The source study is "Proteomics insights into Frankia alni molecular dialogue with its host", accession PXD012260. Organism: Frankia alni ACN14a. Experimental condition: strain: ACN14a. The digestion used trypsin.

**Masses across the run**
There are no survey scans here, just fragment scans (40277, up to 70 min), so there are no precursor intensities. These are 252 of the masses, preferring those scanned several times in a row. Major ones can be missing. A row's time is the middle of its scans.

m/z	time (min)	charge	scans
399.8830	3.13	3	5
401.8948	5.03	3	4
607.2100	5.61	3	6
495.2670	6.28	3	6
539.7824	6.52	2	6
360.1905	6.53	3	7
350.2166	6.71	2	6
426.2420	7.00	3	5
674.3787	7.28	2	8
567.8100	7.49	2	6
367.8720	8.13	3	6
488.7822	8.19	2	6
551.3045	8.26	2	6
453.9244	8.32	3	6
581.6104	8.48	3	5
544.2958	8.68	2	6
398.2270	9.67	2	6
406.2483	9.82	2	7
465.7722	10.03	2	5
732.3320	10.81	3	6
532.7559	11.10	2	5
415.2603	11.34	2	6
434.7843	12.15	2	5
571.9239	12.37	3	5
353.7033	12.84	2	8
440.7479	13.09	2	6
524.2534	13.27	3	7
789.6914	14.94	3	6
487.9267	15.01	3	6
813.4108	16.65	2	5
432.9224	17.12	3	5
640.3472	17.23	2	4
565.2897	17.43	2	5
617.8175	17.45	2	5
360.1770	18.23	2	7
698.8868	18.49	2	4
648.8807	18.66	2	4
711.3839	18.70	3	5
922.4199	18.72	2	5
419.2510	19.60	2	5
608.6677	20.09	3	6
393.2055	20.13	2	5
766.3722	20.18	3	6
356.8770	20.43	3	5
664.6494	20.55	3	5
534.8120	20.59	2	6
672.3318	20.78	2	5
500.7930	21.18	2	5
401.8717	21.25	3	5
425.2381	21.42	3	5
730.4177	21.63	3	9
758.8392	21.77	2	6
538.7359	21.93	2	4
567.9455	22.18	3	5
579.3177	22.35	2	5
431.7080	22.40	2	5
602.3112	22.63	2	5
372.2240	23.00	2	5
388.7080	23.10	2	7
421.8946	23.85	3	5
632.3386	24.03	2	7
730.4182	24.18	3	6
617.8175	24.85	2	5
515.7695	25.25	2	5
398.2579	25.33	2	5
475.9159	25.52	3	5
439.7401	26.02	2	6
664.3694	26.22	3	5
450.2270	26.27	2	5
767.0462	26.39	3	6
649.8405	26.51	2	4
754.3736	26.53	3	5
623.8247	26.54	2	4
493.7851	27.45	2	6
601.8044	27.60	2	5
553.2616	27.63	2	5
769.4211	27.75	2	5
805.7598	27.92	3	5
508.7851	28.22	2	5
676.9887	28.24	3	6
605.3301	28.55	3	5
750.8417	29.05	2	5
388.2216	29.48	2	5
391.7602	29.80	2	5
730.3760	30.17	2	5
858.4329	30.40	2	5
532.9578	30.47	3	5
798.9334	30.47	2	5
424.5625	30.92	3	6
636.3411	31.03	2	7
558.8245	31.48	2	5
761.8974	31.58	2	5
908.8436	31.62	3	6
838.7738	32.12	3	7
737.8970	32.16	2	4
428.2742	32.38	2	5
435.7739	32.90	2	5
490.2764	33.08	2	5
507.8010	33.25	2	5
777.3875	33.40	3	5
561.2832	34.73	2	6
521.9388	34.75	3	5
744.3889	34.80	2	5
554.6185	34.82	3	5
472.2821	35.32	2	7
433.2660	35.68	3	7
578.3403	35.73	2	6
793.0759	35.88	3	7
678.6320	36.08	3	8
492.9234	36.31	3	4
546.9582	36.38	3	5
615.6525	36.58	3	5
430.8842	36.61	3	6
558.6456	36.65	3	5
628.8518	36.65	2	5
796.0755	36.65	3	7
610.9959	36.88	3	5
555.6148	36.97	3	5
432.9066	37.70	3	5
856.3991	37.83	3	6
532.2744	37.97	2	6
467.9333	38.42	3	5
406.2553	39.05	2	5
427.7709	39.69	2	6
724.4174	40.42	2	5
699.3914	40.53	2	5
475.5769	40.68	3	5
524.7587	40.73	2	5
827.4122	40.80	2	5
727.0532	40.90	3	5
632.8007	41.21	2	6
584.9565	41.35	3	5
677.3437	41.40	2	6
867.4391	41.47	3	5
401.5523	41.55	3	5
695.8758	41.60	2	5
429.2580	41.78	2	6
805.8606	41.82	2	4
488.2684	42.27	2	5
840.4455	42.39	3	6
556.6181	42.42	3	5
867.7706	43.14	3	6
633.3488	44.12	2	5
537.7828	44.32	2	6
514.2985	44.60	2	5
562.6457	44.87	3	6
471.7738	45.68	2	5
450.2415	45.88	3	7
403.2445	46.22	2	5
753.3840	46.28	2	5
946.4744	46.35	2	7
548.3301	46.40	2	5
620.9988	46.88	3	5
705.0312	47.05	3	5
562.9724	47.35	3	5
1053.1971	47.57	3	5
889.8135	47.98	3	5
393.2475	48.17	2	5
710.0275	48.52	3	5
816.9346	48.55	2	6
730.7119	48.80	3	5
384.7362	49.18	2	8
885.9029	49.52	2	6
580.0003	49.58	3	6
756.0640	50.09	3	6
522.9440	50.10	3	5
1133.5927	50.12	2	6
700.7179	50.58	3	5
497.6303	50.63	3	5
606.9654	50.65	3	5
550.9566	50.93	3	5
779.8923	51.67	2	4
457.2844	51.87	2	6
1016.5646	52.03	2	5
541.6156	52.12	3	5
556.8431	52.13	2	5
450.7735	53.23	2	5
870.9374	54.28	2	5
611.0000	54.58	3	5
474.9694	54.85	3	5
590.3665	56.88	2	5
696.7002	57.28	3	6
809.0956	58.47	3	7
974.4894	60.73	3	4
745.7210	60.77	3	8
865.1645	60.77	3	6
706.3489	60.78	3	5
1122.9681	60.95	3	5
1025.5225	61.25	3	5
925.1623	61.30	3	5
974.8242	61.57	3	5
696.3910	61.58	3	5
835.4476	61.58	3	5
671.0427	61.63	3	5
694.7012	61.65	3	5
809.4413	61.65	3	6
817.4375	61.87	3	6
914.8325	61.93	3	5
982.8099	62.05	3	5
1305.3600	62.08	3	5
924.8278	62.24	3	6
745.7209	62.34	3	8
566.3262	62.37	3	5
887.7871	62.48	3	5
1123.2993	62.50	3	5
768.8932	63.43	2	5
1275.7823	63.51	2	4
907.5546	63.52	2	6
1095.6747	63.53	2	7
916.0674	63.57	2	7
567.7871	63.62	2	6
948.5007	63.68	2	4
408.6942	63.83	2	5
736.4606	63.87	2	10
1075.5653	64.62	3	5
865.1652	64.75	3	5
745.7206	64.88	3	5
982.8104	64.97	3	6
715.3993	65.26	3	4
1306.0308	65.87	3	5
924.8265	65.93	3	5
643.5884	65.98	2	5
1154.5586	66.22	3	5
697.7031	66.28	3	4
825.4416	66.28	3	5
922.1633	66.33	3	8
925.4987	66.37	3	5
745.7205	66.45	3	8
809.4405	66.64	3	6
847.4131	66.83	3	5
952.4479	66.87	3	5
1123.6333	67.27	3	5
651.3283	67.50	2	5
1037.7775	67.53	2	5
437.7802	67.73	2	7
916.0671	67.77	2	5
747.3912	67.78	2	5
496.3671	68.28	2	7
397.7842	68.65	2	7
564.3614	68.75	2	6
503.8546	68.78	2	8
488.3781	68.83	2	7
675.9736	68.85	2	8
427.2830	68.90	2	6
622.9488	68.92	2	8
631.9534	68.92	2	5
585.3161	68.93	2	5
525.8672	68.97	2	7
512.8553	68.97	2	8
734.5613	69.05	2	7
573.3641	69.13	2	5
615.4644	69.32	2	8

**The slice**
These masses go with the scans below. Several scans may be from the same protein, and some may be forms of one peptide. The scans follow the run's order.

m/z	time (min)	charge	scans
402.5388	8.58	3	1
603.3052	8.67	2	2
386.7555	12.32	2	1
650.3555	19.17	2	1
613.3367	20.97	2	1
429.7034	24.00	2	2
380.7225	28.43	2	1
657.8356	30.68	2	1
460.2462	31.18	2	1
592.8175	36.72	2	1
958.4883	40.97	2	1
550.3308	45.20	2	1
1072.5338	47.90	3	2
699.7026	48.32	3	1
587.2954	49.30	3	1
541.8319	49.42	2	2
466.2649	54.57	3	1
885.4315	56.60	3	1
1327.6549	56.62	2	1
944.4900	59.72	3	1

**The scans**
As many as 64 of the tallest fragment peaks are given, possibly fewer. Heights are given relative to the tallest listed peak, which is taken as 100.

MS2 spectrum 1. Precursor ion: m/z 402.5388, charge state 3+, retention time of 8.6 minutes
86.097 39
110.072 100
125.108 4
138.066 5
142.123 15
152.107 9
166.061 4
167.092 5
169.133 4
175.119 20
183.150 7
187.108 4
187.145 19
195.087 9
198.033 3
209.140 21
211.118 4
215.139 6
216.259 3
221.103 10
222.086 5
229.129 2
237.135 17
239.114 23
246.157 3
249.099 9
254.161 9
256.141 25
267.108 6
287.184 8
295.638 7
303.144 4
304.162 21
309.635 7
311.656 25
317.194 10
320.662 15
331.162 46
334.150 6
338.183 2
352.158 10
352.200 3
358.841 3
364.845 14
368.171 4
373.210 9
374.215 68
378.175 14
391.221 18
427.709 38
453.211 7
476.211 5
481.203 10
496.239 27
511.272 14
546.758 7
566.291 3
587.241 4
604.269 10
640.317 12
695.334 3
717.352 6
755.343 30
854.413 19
Ion assignments: 86.097 -> imm. L/I, 110.072 -> imm. H, 167.092 -> HG-28 internal, 175.119 -> y1, 187.145 -> a2, 195.087 -> HG internal, 209.140 -> HV-28 internal, 211.118 -> TH-28 internal, 215.139 -> b2, 221.103 -> TH-18 internal, 229.129 -> y2-17, 237.135 -> HV internal, 239.114 -> TH internal, 246.157 -> y2, 249.099 -> EH-18 internal, 256.141 -> y5^2+, 267.108 -> EH internal, 311.656 -> y6-18^2+, 317.194 -> y3, 320.662 -> y6^2+, 331.162 -> y9^3+, 338.183 -> THV internal, 352.200 -> b3, 364.845 -> y10^3+, 374.215 -> y4, 378.175 -> y7^2+, 427.709 -> y8^2+, 453.211 -> THVD internal, 481.203 -> HVDE internal, 496.239 -> y9^2+, 511.272 -> y5, 546.758 -> y10^2+, 566.291 -> b5, 640.317 -> y6, 695.334 -> b6, 755.343 -> y7, 854.413 -> y8
Candidate: LTHVDEHGAAR
P(correct): 0.99
From: Cyclic pyranopterin monophosphate synthase (moaC, Q0RC12)
Probable second peptide in the scan: RPHPLQGDER, charge 3, m/z 402.21; its peaks: 254.161 -> b2, 304.162 -> y2, 391.221 -> b3, 476.211 -> y4, 604.269 -> y5, 717.352 -> y6

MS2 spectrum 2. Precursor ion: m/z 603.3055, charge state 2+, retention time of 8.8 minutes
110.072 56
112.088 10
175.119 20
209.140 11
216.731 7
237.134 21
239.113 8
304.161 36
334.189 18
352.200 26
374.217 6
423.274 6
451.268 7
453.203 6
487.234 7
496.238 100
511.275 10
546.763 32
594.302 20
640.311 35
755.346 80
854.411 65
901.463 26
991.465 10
Same neutral mass as scan 1, at another charge and at about the same time. Recurring here: scan 1's y1, y4, y5, y6, y7, y8, y9^2+ and y10^2+.
Ion assignments: 110.072 -> imm. H, 112.088 -> imm. R-17, 175.119 -> y1, 209.140 -> HV-28 internal, 237.134 -> HV internal, 239.113 -> TH internal, 334.189 -> b3-18, 352.200 -> b3, 374.217 -> y4, 423.274 -> a4, 451.268 -> b4, 487.234 -> y9-18^2+, 496.238 -> y9^2+, 511.275 -> y5, 546.763 -> y10^2+, 594.302 -> precursor-18^2+, 640.311 -> y6, 755.346 -> y7, 854.411 -> y8, 991.465 -> y9
Candidate: LTHVDEHGAAR
P(correct): 0.99
From: Cyclic pyranopterin monophosphate synthase (moaC, Q0RC12)

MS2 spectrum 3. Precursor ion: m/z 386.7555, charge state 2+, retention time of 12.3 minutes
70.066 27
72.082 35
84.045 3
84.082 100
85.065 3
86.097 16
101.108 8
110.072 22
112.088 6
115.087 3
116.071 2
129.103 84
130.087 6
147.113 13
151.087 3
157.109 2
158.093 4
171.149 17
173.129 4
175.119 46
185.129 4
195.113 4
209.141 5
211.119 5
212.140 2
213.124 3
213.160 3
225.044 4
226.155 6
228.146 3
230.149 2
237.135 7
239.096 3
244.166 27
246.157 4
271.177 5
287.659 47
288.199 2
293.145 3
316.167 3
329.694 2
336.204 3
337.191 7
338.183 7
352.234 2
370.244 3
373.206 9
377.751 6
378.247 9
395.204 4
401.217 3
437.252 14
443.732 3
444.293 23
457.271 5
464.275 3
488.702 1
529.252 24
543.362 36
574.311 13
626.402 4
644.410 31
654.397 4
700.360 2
Ion assignments: 72.082 -> imm. V, 84.082 -> imm. K-17, 86.097 -> imm. L/I, 101.108 -> a1, 112.088 -> imm. R-17, 157.109 -> y1-18, 158.093 -> y1-17, 175.119 -> y1, 212.140 -> b2-18, 213.124 -> b2-17, 230.149 -> b2, 271.177 -> y2-17, 370.244 -> y3-17, 377.751 -> precursor-18^2+, 444.293 -> y4, 543.362 -> y5, 626.402 -> y6-18, 644.410 -> y6
Candidate: KTVGVIR
P(correct): 0.99
From: thioredoxin-dependent peroxiredoxin (FRAAL1523, Q0RQJ5)

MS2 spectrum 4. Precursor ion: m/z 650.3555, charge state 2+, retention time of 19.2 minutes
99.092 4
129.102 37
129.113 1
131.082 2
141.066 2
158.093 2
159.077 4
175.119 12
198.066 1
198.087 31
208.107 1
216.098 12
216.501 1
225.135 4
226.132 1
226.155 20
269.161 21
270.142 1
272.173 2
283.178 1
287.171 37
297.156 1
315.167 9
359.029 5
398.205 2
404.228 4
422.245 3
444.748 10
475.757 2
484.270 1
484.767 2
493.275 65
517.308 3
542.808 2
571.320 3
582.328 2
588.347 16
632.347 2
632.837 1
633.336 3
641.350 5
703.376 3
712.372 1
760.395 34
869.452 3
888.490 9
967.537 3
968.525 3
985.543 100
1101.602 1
Ion assignments: 129.113 -> imm. R, 131.082 -> a2, 141.066 -> b2-18, 158.093 -> y1-17, 159.077 -> b2, 175.119 -> y1, 198.087 -> b3-18, 216.098 -> b3, 226.155 -> PK internal, 283.178 -> PKG internal, 287.171 -> a4, 297.156 -> b4-18, 315.167 -> b4, 398.205 -> PKGD internal, 404.228 -> y4, 444.748 -> y9^2+, 484.270 -> y10-18^2+, 493.275 -> y10^2+, 517.308 -> y5, 542.808 -> y11^2+, 571.320 -> y12^2+, 582.328 -> PKGDAL internal, 588.347 -> y6, 641.350 -> precursor-18^2+, 703.376 -> y7, 760.395 -> y8, 888.490 -> y9, 967.537 -> y10-18, 968.525 -> y10-17, 985.543 -> y10
Candidate: GTGVPKGDALGTAR
P(correct): 0.99
From: Cyclic pyranopterin monophosphate synthase (moaC, Q0RC12)

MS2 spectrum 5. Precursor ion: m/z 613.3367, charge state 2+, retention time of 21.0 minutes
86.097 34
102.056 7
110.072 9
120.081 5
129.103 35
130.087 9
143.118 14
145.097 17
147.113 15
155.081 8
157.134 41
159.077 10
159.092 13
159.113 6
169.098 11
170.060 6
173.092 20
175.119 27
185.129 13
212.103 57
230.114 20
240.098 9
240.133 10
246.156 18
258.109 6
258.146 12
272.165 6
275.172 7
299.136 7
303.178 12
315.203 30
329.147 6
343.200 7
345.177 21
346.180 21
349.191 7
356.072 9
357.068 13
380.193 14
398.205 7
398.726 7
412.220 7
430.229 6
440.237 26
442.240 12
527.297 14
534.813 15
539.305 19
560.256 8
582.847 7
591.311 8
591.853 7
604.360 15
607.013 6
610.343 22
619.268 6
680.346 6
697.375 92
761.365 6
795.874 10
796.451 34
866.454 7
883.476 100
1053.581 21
Ion assignments: 86.097 -> imm. L/I, 110.072 -> imm. H, 145.097 -> a2, 155.081 -> b2-18, 159.077 -> TG internal, 173.092 -> b2, 175.119 -> y1, 212.103 -> b3-18, 230.114 -> b3, 240.133 -> GLS-18 internal, 258.146 -> GLS internal, 303.178 -> y2, 315.203 -> a4, 343.200 -> b4, 345.177 -> SVSA internal, 349.191 -> y6^2+, 398.726 -> y7^2+, 412.220 -> b5-18, 430.229 -> b5, 440.237 -> y3, 442.240 -> y8^2+, 527.297 -> y10^2+, 539.305 -> y4, 610.343 -> y5, 680.346 -> y6-17, 697.375 -> y6, 796.451 -> y7, 866.454 -> y8-17, 883.476 -> y8, 1053.581 -> y10
Candidate: ATGLSVSAVHQR
P(correct): 0.99
From: AsnC-family transcriptional regulator (Partial) (FRAAL3761, Q0RJA8)

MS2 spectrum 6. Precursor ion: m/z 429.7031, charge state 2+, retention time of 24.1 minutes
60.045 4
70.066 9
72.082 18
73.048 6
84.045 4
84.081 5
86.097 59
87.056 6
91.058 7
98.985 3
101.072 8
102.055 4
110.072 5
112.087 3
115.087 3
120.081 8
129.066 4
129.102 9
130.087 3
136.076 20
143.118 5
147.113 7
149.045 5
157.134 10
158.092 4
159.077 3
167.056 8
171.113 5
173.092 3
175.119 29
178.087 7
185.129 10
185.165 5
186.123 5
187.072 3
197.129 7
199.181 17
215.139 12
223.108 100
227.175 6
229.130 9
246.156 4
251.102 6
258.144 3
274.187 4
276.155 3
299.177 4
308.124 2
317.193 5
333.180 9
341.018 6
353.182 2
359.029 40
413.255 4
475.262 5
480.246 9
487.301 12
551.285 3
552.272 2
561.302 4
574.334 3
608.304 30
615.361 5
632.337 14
Ion assignments: 60.045 -> a1, 84.045 -> imm. E-18, 84.081 -> imm. K-17, 102.055 -> imm. E, 120.081 -> imm. F, 129.102 -> y1-18, 130.087 -> y1-17, 136.076 -> imm. Y, 147.113 -> y1, 223.108 -> a2, 251.102 -> b2, 258.144 -> y2-18, 276.155 -> y2, 308.124 -> b3, 333.180 -> y3, 480.246 -> y4, 551.285 -> y5, 608.304 -> y6
Candidate: SYGAFGEK
P(correct): 0.99
From: thioredoxin-dependent peroxiredoxin (FRAAL1523, Q0RQJ5)

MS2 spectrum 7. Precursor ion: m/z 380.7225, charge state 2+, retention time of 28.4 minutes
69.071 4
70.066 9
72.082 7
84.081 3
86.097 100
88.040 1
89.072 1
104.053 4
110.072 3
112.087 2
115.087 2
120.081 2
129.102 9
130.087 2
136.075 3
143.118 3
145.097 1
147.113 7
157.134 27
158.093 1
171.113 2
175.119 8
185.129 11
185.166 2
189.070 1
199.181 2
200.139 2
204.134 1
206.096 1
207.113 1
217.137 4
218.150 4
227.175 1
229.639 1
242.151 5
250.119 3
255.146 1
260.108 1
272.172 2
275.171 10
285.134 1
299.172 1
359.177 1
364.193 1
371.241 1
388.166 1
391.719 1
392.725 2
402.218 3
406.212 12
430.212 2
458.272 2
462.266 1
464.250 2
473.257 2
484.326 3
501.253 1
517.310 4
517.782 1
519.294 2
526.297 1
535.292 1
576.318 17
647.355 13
Ion assignments: 84.081 -> imm. K-17, 86.097 -> imm. L/I, 104.053 -> imm. M, 129.102 -> y1-18, 130.087 -> y1-17, 143.118 -> GI-28 internal, 147.113 -> y1, 157.134 -> a2, 171.113 -> GI internal, 185.129 -> b2, 189.070 -> MG internal, 200.139 -> y2-18, 218.150 -> y2, 242.151 -> b3, 260.108 -> MGA internal, 275.171 -> y3, 359.177 -> GIMG internal, 406.212 -> y4, 519.294 -> y5, 576.318 -> y6, 647.355 -> y7
Candidate: IAGIMGAK
P(correct): 0.99
From: Cyclic pyranopterin monophosphate synthase (moaC, Q0RC12)

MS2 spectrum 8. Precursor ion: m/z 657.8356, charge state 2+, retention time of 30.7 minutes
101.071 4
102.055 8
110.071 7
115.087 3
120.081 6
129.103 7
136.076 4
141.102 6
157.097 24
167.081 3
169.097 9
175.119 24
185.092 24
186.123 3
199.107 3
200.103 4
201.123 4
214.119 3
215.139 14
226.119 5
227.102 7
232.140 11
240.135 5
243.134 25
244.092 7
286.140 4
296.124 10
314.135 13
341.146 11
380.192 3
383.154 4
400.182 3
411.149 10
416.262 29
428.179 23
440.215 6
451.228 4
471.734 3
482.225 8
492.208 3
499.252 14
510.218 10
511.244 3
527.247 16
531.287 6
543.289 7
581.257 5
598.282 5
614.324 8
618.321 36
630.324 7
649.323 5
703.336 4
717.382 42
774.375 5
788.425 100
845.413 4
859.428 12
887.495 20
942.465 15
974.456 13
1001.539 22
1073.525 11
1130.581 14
Ion assignments: 102.055 -> imm. E, 157.097 -> a2, 167.081 -> b2-18, 175.119 -> y1, 185.092 -> b2, 186.123 -> NV-28 internal, 199.107 -> PE-28 internal, 214.119 -> NV internal, 227.102 -> PE internal, 244.092 -> EN internal, 286.140 -> a3, 296.124 -> b3-18, 314.135 -> b3, 341.146 -> PEN internal, 400.182 -> a4, 411.149 -> b4-17, 416.262 -> y4, 428.179 -> b4, 440.215 -> PENV internal, 499.252 -> a5, 510.218 -> b5-17, 527.247 -> b5, 531.287 -> y5, 581.257 -> b6-17, 598.282 -> b6, 614.324 -> y12^2+, 618.321 -> y6, 649.323 -> precursor-17^2+, 717.382 -> y7, 788.425 -> y8, 887.495 -> y9, 1001.539 -> y10, 1130.581 -> y11
Candidate: SPENVAVSDGALR
P(correct): 0.99
From: GH16 domain-containing protein (FRAAL6120, Q0RCT0)
Probable second peptide in the scan: AQSGSFPGGPAAPAASTQPDR, charge 3, m/z 657.32; its peaks: 200.103 -> b2, 703.336 -> y6, 774.375 -> y7, 845.413 -> y8, 942.465 -> y9

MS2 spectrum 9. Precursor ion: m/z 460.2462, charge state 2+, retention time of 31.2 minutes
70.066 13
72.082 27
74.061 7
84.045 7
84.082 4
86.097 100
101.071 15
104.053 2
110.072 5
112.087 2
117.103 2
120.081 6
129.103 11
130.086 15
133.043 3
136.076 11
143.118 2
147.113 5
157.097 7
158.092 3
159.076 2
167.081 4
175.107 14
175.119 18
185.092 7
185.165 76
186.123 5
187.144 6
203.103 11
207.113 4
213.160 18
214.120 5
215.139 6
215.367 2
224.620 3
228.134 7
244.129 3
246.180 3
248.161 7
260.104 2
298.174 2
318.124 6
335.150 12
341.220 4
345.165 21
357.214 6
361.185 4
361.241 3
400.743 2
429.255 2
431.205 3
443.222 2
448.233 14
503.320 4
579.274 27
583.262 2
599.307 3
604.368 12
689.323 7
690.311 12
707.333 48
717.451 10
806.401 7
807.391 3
Ion assignments: 72.082 -> imm. V, 84.045 -> imm. Q-17, 86.097 -> imm. L/I, 101.071 -> imm. Q, 104.053 -> imm. M, 112.087 -> imm. R-17, 133.043 -> imm. C(cam), 158.092 -> y1-17, 175.119 -> y1, 185.165 -> a2, 213.160 -> b2, 228.134 -> VQ internal, 260.104 -> QM internal, 318.124 -> y2-17, 335.150 -> y2, 341.220 -> b3, 431.205 -> y3-17, 448.233 -> y3, 579.274 -> y4, 690.311 -> y5-17, 707.333 -> y5, 806.401 -> y6
Candidate: IVQMLC[Carbamidomethyl]R
P(correct): 0.99
From: AsnC-family transcriptional regulator (Partial) (FRAAL3761, Q0RJA8)

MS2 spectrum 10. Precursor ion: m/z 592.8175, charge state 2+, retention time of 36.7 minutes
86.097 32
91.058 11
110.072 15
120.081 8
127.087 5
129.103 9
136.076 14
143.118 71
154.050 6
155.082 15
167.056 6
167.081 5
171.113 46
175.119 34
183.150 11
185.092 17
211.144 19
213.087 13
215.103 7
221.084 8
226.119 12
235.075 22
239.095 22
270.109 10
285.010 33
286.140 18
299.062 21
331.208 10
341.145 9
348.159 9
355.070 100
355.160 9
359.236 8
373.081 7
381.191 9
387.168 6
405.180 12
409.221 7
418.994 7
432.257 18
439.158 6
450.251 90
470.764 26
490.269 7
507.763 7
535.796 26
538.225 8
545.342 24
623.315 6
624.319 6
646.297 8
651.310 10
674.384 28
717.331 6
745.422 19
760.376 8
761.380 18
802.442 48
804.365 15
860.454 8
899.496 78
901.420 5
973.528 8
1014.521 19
Ion assignments: 86.097 -> imm. L/I, 127.087 -> PG-28 internal, 143.118 -> a2, 155.082 -> PG internal, 171.113 -> b2, 175.119 -> y1, 185.092 -> DP-28 internal, 213.087 -> DP internal, 215.103 -> VD internal, 226.119 -> PGA internal, 270.109 -> DPG internal, 286.140 -> b3, 331.208 -> y3, 341.145 -> DPGA internal, 355.160 -> PGAE internal, 432.257 -> y4, 450.251 -> y9^2+, 507.763 -> y10^2+, 545.342 -> y5, 674.384 -> y6, 745.422 -> y7, 802.442 -> y8, 899.496 -> y9, 1014.521 -> y10
Candidate: AVDPGAELTGVR
P(correct): 0.99
From: Cyclic pyranopterin monophosphate synthase (moaC, Q0RC12)

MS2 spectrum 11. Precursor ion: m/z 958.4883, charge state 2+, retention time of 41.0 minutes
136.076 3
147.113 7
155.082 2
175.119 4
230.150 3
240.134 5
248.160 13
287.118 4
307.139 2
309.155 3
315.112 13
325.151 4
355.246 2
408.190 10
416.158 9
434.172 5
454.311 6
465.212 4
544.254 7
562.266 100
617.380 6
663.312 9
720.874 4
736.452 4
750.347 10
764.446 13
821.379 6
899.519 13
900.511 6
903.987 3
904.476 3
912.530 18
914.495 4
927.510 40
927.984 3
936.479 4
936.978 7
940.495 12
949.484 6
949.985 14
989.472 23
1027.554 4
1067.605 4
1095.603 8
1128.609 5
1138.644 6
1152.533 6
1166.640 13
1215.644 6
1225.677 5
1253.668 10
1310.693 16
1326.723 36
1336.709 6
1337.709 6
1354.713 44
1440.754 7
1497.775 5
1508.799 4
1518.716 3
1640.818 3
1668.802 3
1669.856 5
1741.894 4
Ion assignments: 136.076 -> imm. Y, 147.113 -> y1, 155.082 -> PG internal, 230.150 -> y2-18, 240.134 -> PAA internal, 248.160 -> y2, 315.112 -> PGC[Carbamidomethyl] internal, 355.246 -> b3, 408.190 -> y3, 416.158 -> TPGC[Carbamidomethyl] internal, 454.311 -> b4, 465.212 -> y4, 544.254 -> y5-18, 562.266 -> y5, 617.380 -> b5, 663.312 -> y6, 736.452 -> a6, 750.347 -> y7, 764.446 -> b6, 821.379 -> y8, 899.519 -> a7, 927.510 -> b7, 949.484 -> precursor-18^2+, 949.985 -> precursor-17^2+, 989.472 -> y10, 1067.605 -> a9, 1095.603 -> b9, 1138.644 -> a10, 1152.533 -> y11, 1166.640 -> b10, 1225.677 -> a11, 1253.668 -> b11, 1326.723 -> a12, 1336.709 -> b12-18, 1337.709 -> b12-18 13C, 1354.713 -> b12, 1508.799 -> b14, 1640.818 -> a15, 1668.802 -> b15
Candidate: RVVVYFYPAASTPGC[Carbamidomethyl]TK
P(correct): 0.99
From: thioredoxin-dependent peroxiredoxin (FRAAL1523, Q0RQJ5)
Probable second peptide in the scan: VGTYGPQSTDPTQQGLLR, charge 2, m/z 959.49; its peaks: 175.119 -> y1, 912.530 -> y8, 1027.554 -> y9, 1440.754 -> y13, 1497.775 -> y14

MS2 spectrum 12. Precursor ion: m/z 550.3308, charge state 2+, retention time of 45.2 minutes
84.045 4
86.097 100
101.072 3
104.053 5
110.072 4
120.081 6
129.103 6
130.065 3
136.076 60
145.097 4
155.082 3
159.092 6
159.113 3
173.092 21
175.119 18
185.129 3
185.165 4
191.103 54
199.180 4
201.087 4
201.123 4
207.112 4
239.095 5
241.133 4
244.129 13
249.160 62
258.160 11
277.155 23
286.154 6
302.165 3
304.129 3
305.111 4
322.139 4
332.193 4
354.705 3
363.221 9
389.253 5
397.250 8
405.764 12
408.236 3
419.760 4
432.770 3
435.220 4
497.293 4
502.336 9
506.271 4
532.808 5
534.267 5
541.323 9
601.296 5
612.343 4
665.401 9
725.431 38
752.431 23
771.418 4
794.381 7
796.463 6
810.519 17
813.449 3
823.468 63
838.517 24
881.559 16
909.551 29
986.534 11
Ion assignments: 86.097 -> imm. L/I, 173.092 -> y2-18, 191.103 -> y2, 199.180 -> a2, 244.129 -> y3-18, 354.705 -> b6-17^2+, 363.221 -> b6^2+, 419.760 -> b7^2+, 497.293 -> b9-17^2+, 541.323 -> precursor-18^2+, 725.431 -> b6, 810.519 -> a7, 838.517 -> b7, 881.559 -> a8, 909.551 -> b8
Candidate: LLRDLNLATA
P(correct): 0.70
From: thioredoxin-dependent peroxiredoxin (FRAAL1523, Q0RQJ5), if the peptide is right
Probable second peptide in the scan: LYASYLITR, charge 2, m/z 550.31; its peaks: 175.119 -> y1, 277.155 -> b2, 389.253 -> y3, 502.336 -> y4, 665.401 -> y5, 752.431 -> y6, 823.468 -> y7, 986.534 -> y8

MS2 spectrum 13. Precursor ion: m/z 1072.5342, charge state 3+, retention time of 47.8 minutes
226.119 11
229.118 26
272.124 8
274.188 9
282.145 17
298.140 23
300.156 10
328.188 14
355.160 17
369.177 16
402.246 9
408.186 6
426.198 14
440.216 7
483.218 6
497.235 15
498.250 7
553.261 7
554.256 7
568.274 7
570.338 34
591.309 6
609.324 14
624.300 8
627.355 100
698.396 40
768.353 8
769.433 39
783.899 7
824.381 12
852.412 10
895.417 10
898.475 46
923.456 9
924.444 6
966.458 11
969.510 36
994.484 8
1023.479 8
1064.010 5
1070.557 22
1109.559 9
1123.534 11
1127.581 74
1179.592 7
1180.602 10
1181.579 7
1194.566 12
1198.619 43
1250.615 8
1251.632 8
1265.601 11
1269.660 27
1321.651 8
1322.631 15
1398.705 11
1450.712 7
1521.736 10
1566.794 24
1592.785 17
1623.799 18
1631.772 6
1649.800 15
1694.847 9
Ion assignments: 226.119 -> GPA internal, 229.118 -> b2, 272.124 -> AEA internal, 274.188 -> y2, 282.145 -> PTT-18 internal, 298.140 -> PAE internal, 300.156 -> PTT internal, 328.188 -> b3, 355.160 -> GPAE internal, 369.177 -> PAEA internal, 402.246 -> y4, 440.216 -> PAEAA internal, 497.235 -> PAEAAG internal, 553.261 -> PTGPAE internal, 570.338 -> y6, 609.324 -> b6-18, 627.355 -> y7, 698.396 -> y8, 769.433 -> y9, 783.899 -> y18^2+, 898.475 -> y10, 969.510 -> y11, 1070.557 -> y12, 1109.559 -> y13-18, 1127.581 -> y13, 1179.592 -> b12, 1180.602 -> y14-18, 1181.579 -> y14-17, 1198.619 -> y14, 1250.615 -> b13, 1251.632 -> y15-18, 1269.660 -> y15, 1321.651 -> b14, 1398.705 -> y16, 1450.712 -> b15, 1521.736 -> b16, 1566.794 -> y18, 1592.785 -> b17, 1623.799 -> y19, 1649.800 -> b18, 1694.847 -> y20
Candidate: EVVPTTPTGPAEAAEAAGPAEAAGTAEAAGPAGAVR
P(correct): 0.99
From: Cyclic pyranopterin monophosphate synthase (moaC, Q0RC12)

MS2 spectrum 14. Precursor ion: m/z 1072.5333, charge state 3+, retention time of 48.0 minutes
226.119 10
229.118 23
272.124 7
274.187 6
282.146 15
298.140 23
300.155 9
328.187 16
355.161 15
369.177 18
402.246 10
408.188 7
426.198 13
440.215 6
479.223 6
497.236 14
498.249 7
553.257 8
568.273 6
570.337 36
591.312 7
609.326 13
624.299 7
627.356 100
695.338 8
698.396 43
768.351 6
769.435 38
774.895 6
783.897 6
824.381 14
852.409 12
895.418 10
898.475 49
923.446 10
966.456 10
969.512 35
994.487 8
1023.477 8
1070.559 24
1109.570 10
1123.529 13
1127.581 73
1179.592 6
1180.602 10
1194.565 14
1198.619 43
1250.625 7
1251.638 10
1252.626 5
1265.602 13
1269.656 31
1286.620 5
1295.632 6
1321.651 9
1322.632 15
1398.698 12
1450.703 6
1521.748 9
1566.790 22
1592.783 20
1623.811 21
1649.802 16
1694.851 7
The same precursor as scan 13 and at about the same time. Shared peaks include that scan's y13, y14, y15, y16, y18, y18^2+, y19 and y20.
Ion assignments: 226.119 -> GPA internal, 229.118 -> b2, 272.124 -> AEA internal, 274.187 -> y2, 282.146 -> PTT-18 internal, 298.140 -> PAE internal, 300.155 -> PTT internal, 328.187 -> b3, 355.161 -> GPAE internal, 369.177 -> PAEA internal, 402.246 -> y4, 440.215 -> PAEAA internal, 497.236 -> PAEAAG internal, 570.337 -> y6, 609.326 -> b6-18, 627.356 -> y7, 698.396 -> y8, 769.435 -> y9, 774.895 -> y18-18^2+, 783.897 -> y18^2+, 898.475 -> y10, 969.512 -> y11, 1070.559 -> y12, 1109.570 -> y13-18, 1127.581 -> y13, 1179.592 -> b12, 1180.602 -> y14-18, 1198.619 -> y14, 1250.625 -> b13, 1251.638 -> y15-18, 1252.626 -> y15-17, 1269.656 -> y15, 1286.620 -> y30-17^2+, 1398.698 -> y16, 1450.703 -> b15, 1521.748 -> b16, 1566.790 -> y18, 1592.783 -> b17, 1623.811 -> y19, 1649.802 -> b18, 1694.851 -> y20
Candidate: EVVPTTPTGPAEAAEAAGPAEAAGTAEAAGPAGAVR
P(correct): 0.99
From: Cyclic pyranopterin monophosphate synthase (moaC, Q0RC12)

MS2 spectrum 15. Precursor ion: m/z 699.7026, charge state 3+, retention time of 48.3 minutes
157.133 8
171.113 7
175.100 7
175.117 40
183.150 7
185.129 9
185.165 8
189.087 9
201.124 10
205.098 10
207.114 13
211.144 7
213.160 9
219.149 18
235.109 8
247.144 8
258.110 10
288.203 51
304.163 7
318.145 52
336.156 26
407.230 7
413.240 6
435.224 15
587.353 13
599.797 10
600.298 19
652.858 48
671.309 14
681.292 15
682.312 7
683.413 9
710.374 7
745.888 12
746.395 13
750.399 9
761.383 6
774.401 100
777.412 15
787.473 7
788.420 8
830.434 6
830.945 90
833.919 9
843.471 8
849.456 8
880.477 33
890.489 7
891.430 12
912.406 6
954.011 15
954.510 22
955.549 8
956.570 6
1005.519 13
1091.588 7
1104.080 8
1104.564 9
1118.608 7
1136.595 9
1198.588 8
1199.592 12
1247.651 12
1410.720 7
Ion assignments: 171.113 -> IG internal, 175.117 -> y1, 185.165 -> VI-28 internal, 189.087 -> b2, 213.160 -> VI internal, 219.149 -> FV-28 internal, 247.144 -> FV internal, 318.145 -> b3-18, 336.156 -> b3, 407.230 -> a4, 413.240 -> IEVA internal, 435.224 -> b4, 652.858 -> y11^2+, 710.374 -> y12^2+, 745.888 -> y13^2+, 746.395 -> y13^2+ 13C, 750.399 -> y6, 774.401 -> y14^2+, 830.945 -> y15^2+, 849.456 -> y7, 880.477 -> y16^2+, 954.011 -> y17^2+, 954.510 -> y17^2+ 13C, 1091.588 -> y9
Candidate: STFVIGADGRIEVAQYNVR isolated at M+2
P(correct): 0.99
From: thioredoxin-dependent peroxiredoxin (FRAAL1523, Q0RQJ5)

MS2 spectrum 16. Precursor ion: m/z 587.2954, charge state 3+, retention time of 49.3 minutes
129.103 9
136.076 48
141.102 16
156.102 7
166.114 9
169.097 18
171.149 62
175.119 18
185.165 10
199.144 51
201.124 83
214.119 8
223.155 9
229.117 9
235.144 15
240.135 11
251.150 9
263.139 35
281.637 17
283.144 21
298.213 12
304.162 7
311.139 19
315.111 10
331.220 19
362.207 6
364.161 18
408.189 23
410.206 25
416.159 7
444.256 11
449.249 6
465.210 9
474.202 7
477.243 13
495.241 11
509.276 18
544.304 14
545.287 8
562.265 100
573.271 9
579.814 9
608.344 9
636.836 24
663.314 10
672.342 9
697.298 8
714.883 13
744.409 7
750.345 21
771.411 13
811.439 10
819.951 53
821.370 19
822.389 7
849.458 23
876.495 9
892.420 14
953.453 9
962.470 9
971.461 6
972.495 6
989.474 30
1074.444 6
Against scan 11, the neutral mass is about 156.10 Da lighter. Recurring here: scan 11's y3, y4, y5, y6, y7 and y10. Shifted by that mass: scan 11's b3 to 199.144 (b2 here), b4 to 298.213 (b3 here), b6 to 608.344 (b5 here), b7 to 771.411 (b6 here).
Ion assignments: 129.103 -> y1-18, 136.076 -> imm. Y, 141.102 -> PA-28 internal, 169.097 -> PA internal, 171.149 -> a2, 199.144 -> b2, 235.144 -> VY-28 internal, 240.135 -> PAA internal, 263.139 -> VY internal, 281.637 -> y5^2+, 283.144 -> YF-28 internal, 298.213 -> b3, 311.139 -> YF internal, 315.111 -> PGC[Carbamidomethyl] internal, 362.207 -> VVY internal, 408.189 -> y3, 410.206 -> VYF internal, 416.159 -> TPGC[Carbamidomethyl] internal, 465.210 -> y4, 474.202 -> YFY internal, 495.241 -> y10^2+, 509.276 -> VVYF internal, 562.265 -> y5, 573.271 -> VYFY internal, 608.344 -> b5, 663.314 -> y6, 750.345 -> y7, 771.411 -> b6, 822.389 -> y15-17^2+, 892.420 -> y9, 971.461 -> y10-18, 989.474 -> y10
Candidate: VVVYFYPAASTPGC[Carbamidomethyl]TK
P(correct): 0.99
From: thioredoxin-dependent peroxiredoxin (FRAAL1523, Q0RQJ5)

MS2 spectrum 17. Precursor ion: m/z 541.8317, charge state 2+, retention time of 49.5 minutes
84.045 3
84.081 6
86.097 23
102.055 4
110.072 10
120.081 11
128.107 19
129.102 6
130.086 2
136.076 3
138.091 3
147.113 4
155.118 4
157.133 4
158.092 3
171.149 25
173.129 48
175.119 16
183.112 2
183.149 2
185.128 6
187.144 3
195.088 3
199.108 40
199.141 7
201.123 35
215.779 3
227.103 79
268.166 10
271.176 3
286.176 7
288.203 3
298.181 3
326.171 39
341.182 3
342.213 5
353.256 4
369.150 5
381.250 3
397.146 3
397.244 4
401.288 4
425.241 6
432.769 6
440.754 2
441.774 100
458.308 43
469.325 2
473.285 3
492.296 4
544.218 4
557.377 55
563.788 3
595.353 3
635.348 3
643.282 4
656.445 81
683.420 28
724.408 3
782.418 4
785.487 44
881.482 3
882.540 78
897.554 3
Ion assignments: 84.045 -> imm. E-18, 86.097 -> imm. L/I, 102.055 -> imm. E, 158.092 -> y1-17, 173.129 -> a2, 175.119 -> y1, 183.112 -> b2-18, 199.108 -> TP internal, 201.123 -> b2, 227.103 -> PE internal, 271.176 -> y2-17, 288.203 -> y2, 326.171 -> PEV internal, 401.288 -> y3, 425.241 -> PEVV internal, 432.769 -> y8-18^2+, 441.774 -> y8^2+, 458.308 -> y4, 492.296 -> y9^2+, 557.377 -> y5, 656.445 -> y6, 785.487 -> y7, 882.540 -> y8
Candidate: VTPEVVGLLR
P(correct): 0.99
From: Cyclic pyranopterin monophosphate synthase (moaC, Q0RC12)
Probable second peptide in the scan: VVSDGHFVFFNNLK, charge 3, m/z 541.62; its peaks: 147.113 -> y1, 286.176 -> b3, 635.348 -> y5, 782.418 -> y6, 881.482 -> y7

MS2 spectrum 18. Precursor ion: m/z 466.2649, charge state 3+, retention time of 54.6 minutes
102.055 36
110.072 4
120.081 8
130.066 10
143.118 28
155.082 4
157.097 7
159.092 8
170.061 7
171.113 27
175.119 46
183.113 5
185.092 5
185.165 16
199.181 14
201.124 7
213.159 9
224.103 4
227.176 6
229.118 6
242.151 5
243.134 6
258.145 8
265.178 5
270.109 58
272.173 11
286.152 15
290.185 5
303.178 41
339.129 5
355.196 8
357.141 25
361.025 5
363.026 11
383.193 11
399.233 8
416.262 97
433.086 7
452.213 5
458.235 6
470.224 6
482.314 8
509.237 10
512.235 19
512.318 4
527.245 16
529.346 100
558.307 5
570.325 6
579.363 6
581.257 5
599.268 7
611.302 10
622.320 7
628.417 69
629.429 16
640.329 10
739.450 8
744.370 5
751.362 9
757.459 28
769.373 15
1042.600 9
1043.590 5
Ion assignments: 102.055 -> imm. E, 143.118 -> a2, 155.082 -> PG internal, 157.097 -> SP-28 internal, 171.113 -> b2, 175.119 -> y1, 185.092 -> SP internal, 185.165 -> VL-28 internal, 199.181 -> LL-28 internal, 201.124 -> DL-28 internal, 213.159 -> VL internal, 227.176 -> LL internal, 229.118 -> DL internal, 242.151 -> LQ internal, 243.134 -> LE internal, 258.145 -> b3, 265.178 -> y4^2+, 270.109 -> PGD internal, 286.152 -> y2-17, 303.178 -> y2, 355.196 -> b4, 357.141 -> SPGD internal, 383.193 -> PGDL internal, 399.233 -> y3-17, 416.262 -> y3, 509.237 -> b6-18, 512.235 -> PGDLE internal, 512.318 -> y4-17, 527.245 -> b6, 529.346 -> y4, 570.325 -> y10^2+, 611.302 -> PGDLEV internal, 622.320 -> b7-18, 628.417 -> y5, 640.329 -> b7, 739.450 -> y6-18, 751.362 -> b8-18, 757.459 -> y6, 769.373 -> b8, 1042.600 -> y9
Candidate: VASPGDLEVLLQR
P(correct): 0.99
From: AsnC-family transcriptional regulator (Partial) (FRAAL3761, Q0RJA8)

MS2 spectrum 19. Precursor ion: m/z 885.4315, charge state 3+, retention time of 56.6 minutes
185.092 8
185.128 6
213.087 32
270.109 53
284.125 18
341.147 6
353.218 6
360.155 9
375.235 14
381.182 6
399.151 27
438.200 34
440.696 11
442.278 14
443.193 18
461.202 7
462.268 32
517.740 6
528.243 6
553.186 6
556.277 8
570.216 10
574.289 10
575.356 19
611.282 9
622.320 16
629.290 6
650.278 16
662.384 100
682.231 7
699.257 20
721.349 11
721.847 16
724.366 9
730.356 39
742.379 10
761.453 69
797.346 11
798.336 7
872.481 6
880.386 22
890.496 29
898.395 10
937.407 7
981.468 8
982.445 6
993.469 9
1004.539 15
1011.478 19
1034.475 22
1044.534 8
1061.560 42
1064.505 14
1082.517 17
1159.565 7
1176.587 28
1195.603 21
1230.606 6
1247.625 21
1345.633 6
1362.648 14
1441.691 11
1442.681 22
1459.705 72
Ion assignments: 185.092 -> DP-28 internal, 185.128 -> b2, 213.087 -> DP internal, 270.109 -> PGD internal, 284.125 -> DPA internal, 341.147 -> APGD internal, 360.155 -> PDF internal, 375.235 -> y3, 399.151 -> PDAD internal, 438.200 -> PGDPA internal, 461.202 -> PDFT internal, 462.268 -> y4, 528.243 -> PAPDF internal, 570.216 -> PDADGN internal, 574.289 -> PDFTL internal, 575.356 -> y5, 622.320 -> b7, 629.290 -> PAPDFT internal, 662.384 -> y6, 721.349 -> y14-18^2+, 721.847 -> y14-17^2+, 730.356 -> y14^2+, 761.453 -> y7, 872.481 -> y8-18, 890.496 -> y8, 981.468 -> b10, 1004.539 -> y9, 1044.534 -> y10-17, 1061.560 -> y10, 1064.505 -> b11-18, 1082.517 -> b11, 1159.565 -> y11-17, 1176.587 -> y11, 1195.603 -> b12, 1230.606 -> y12-17, 1247.625 -> y12, 1345.633 -> y13-17, 1362.648 -> y13, 1441.691 -> y14-18, 1442.681 -> y14-17, 1459.705 -> y14
Candidate: LAPGDPAPDFTLPDADGNEVSLSSLR
P(correct): 0.90
From: thioredoxin-dependent peroxiredoxin (FRAAL1523, Q0RQJ5)

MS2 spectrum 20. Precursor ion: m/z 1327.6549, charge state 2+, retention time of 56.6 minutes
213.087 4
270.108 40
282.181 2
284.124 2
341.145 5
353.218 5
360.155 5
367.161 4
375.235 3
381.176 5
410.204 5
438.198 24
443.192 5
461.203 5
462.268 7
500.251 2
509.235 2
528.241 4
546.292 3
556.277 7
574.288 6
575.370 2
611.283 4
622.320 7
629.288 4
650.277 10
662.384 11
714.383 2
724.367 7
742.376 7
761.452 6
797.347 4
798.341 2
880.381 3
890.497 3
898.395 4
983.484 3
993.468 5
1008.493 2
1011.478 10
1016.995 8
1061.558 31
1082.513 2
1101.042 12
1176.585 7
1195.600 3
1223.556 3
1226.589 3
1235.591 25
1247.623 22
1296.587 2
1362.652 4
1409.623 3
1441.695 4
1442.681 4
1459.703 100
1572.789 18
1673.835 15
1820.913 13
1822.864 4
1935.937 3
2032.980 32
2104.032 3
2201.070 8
The same neutral mass as scan 19, at another charge and at about the same time. Shared peaks include scan 19's y6, y7, y8, y10, y11, y12, y13 and y14.
Ion assignments: 213.087 -> DP internal, 270.108 -> PGD internal, 282.181 -> b3, 284.124 -> DPA internal, 341.145 -> APGD internal, 360.155 -> PDF internal, 367.161 -> PGDP internal, 375.235 -> y3, 381.176 -> DPAP internal, 438.198 -> PGDPA internal, 461.203 -> PDFT internal, 462.268 -> y4, 574.288 -> PDFTL internal, 622.320 -> b7, 662.384 -> y6, 761.452 -> y7, 890.497 -> y8, 1016.995 -> y19^2+, 1061.558 -> y10, 1082.513 -> b11, 1101.042 -> y21^2+, 1176.585 -> y11, 1195.600 -> b12, 1226.589 -> y24-18^2+, 1235.591 -> y24^2+, 1247.623 -> y12, 1362.652 -> y13, 1441.695 -> y14-18, 1442.681 -> y14-17, 1459.703 -> y14, 1572.789 -> y15, 1673.835 -> y16, 1820.913 -> y17, 1935.937 -> y18, 2032.980 -> y19, 2104.032 -> y20, 2201.070 -> y21
Candidate: LAPGDPAPDFTLPDADGNEVSLSSLR
P(correct): 0.99
From: thioredoxin-dependent peroxiredoxin (FRAAL1523, Q0RQJ5)

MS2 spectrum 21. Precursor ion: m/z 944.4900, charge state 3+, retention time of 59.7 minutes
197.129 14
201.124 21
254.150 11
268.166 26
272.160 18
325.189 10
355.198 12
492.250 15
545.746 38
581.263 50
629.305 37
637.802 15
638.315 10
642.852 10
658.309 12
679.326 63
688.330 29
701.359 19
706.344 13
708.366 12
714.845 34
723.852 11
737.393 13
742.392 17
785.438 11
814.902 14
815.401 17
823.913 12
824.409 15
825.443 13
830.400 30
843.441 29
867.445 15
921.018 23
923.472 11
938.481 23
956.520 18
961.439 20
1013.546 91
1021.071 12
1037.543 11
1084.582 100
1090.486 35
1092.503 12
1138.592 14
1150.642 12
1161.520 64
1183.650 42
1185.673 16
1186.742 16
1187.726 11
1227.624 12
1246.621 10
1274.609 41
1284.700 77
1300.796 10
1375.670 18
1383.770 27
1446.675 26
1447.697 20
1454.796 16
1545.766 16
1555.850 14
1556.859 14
Ion assignments: 201.124 -> VT internal, 254.150 -> TAV-18 internal, 272.160 -> TAV internal, 492.250 -> y4, 545.746 -> b10^2+, 581.263 -> b11^2+, 629.305 -> y5, 637.802 -> b12^2+, 642.852 -> y12^2+, 679.326 -> b13-18^2+, 688.330 -> b13^2+, 701.359 -> b7, 714.845 -> b14-18^2+, 723.852 -> b14^2+, 742.392 -> y6, 814.902 -> b16-18^2+, 815.401 -> b16-17^2+, 823.913 -> b16^2+, 824.409 -> b16^2+ 13C, 830.400 -> b8, 843.441 -> y7, 956.520 -> y8, 961.439 -> b9, 1013.546 -> y9, 1084.582 -> y10, 1090.486 -> b10, 1161.520 -> b11, 1183.650 -> y11, 1274.609 -> b12, 1284.700 -> y12, 1383.770 -> y13, 1446.675 -> b14, 1454.796 -> y14, 1545.766 -> b15, 1555.850 -> y15, 1556.859 -> y15 13C
Candidate: TADRTGVEMEALTAVTVAGLTLHDMVK isolated at M+2
P(correct): 0.99
From: Cyclic pyranopterin monophosphate synthase (moaC, Q0RC12)

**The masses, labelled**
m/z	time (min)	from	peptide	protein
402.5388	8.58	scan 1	LTHVDEHGAAR	moaC
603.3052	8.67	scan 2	LTHVDEHGAAR	moaC
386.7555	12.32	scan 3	KTVGVIR	thioredoxin-dependent peroxiredoxin (Q0RQJ5)
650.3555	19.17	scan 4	GTGVPKGDALGTAR	moaC
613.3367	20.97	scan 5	ATGLSVSAVHQR	AsnC-family transcriptional regulator (Partial) (Q0RJA8)
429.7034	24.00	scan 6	SYGAFGEK	thioredoxin-dependent peroxiredoxin (Q0RQJ5)
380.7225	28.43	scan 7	IAGIMGAK	moaC
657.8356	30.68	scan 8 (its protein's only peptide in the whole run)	SPENVAVSDGALR	GH16 domain-containing protein (Q0RCT0) (rests on one peptide)
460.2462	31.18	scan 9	IVQMLC[Carbamidomethyl]R	AsnC-family transcriptional regulator (Partial) (Q0RJA8)
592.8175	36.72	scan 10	AVDPGAELTGVR	moaC
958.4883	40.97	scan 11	RVVVYFYPAASTPGC[Carbamidomethyl]TK	thioredoxin-dependent peroxiredoxin (Q0RQJ5)
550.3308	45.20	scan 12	LLRDLNLATA (uncertain)	thioredoxin-dependent peroxiredoxin (Q0RQJ5), if the peptide is right
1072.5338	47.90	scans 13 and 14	EVVPTTPTGPAEAAEAAGPAEAAGTAEAAGPAGAVR	moaC
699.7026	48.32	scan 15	STFVIGADGRIEVAQYNVR isolated at M+2	thioredoxin-dependent peroxiredoxin (Q0RQJ5)
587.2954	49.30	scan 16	VVVYFYPAASTPGC[Carbamidomethyl]TK	thioredoxin-dependent peroxiredoxin (Q0RQJ5)
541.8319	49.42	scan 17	VTPEVVGLLR	moaC
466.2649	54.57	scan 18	VASPGDLEVLLQR	AsnC-family transcriptional regulator (Partial) (Q0RJA8)
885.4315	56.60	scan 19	LAPGDPAPDFTLPDADGNEVSLSSLR	thioredoxin-dependent peroxiredoxin (Q0RQJ5)
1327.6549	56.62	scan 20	LAPGDPAPDFTLPDADGNEVSLSSLR	thioredoxin-dependent peroxiredoxin (Q0RQJ5)
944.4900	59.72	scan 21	TADRTGVEMEALTAVTVAGLTLHDMVK isolated at M+2	moaC

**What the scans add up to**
- Scans 1, 2, 4, 7, 10, 13, 14, 17 and 21: 7 peptides of Cyclic pyranopterin monophosphate synthase (moaC, Q0RC12). These scans cover residues 6-16, 38-69, 105-143 and 162-197 of its 197 residues.
- Scans 3, 6, 11, 15, 16, 19 and 20: 6 peptides of thioredoxin-dependent peroxiredoxin (FRAAL1523, Q0RQJ5). These scans cover residues 10-35, 38-54, 108-115 and 121-146 of its 163 residues. Scan 12 may belong here too.
- Scans 5, 9 and 18: 3 peptides of AsnC-family transcriptional regulator (Partial) (FRAAL3761, Q0RJA8). These scans cover residues 9-15, 27-38 and 109-121 of its 147 residues.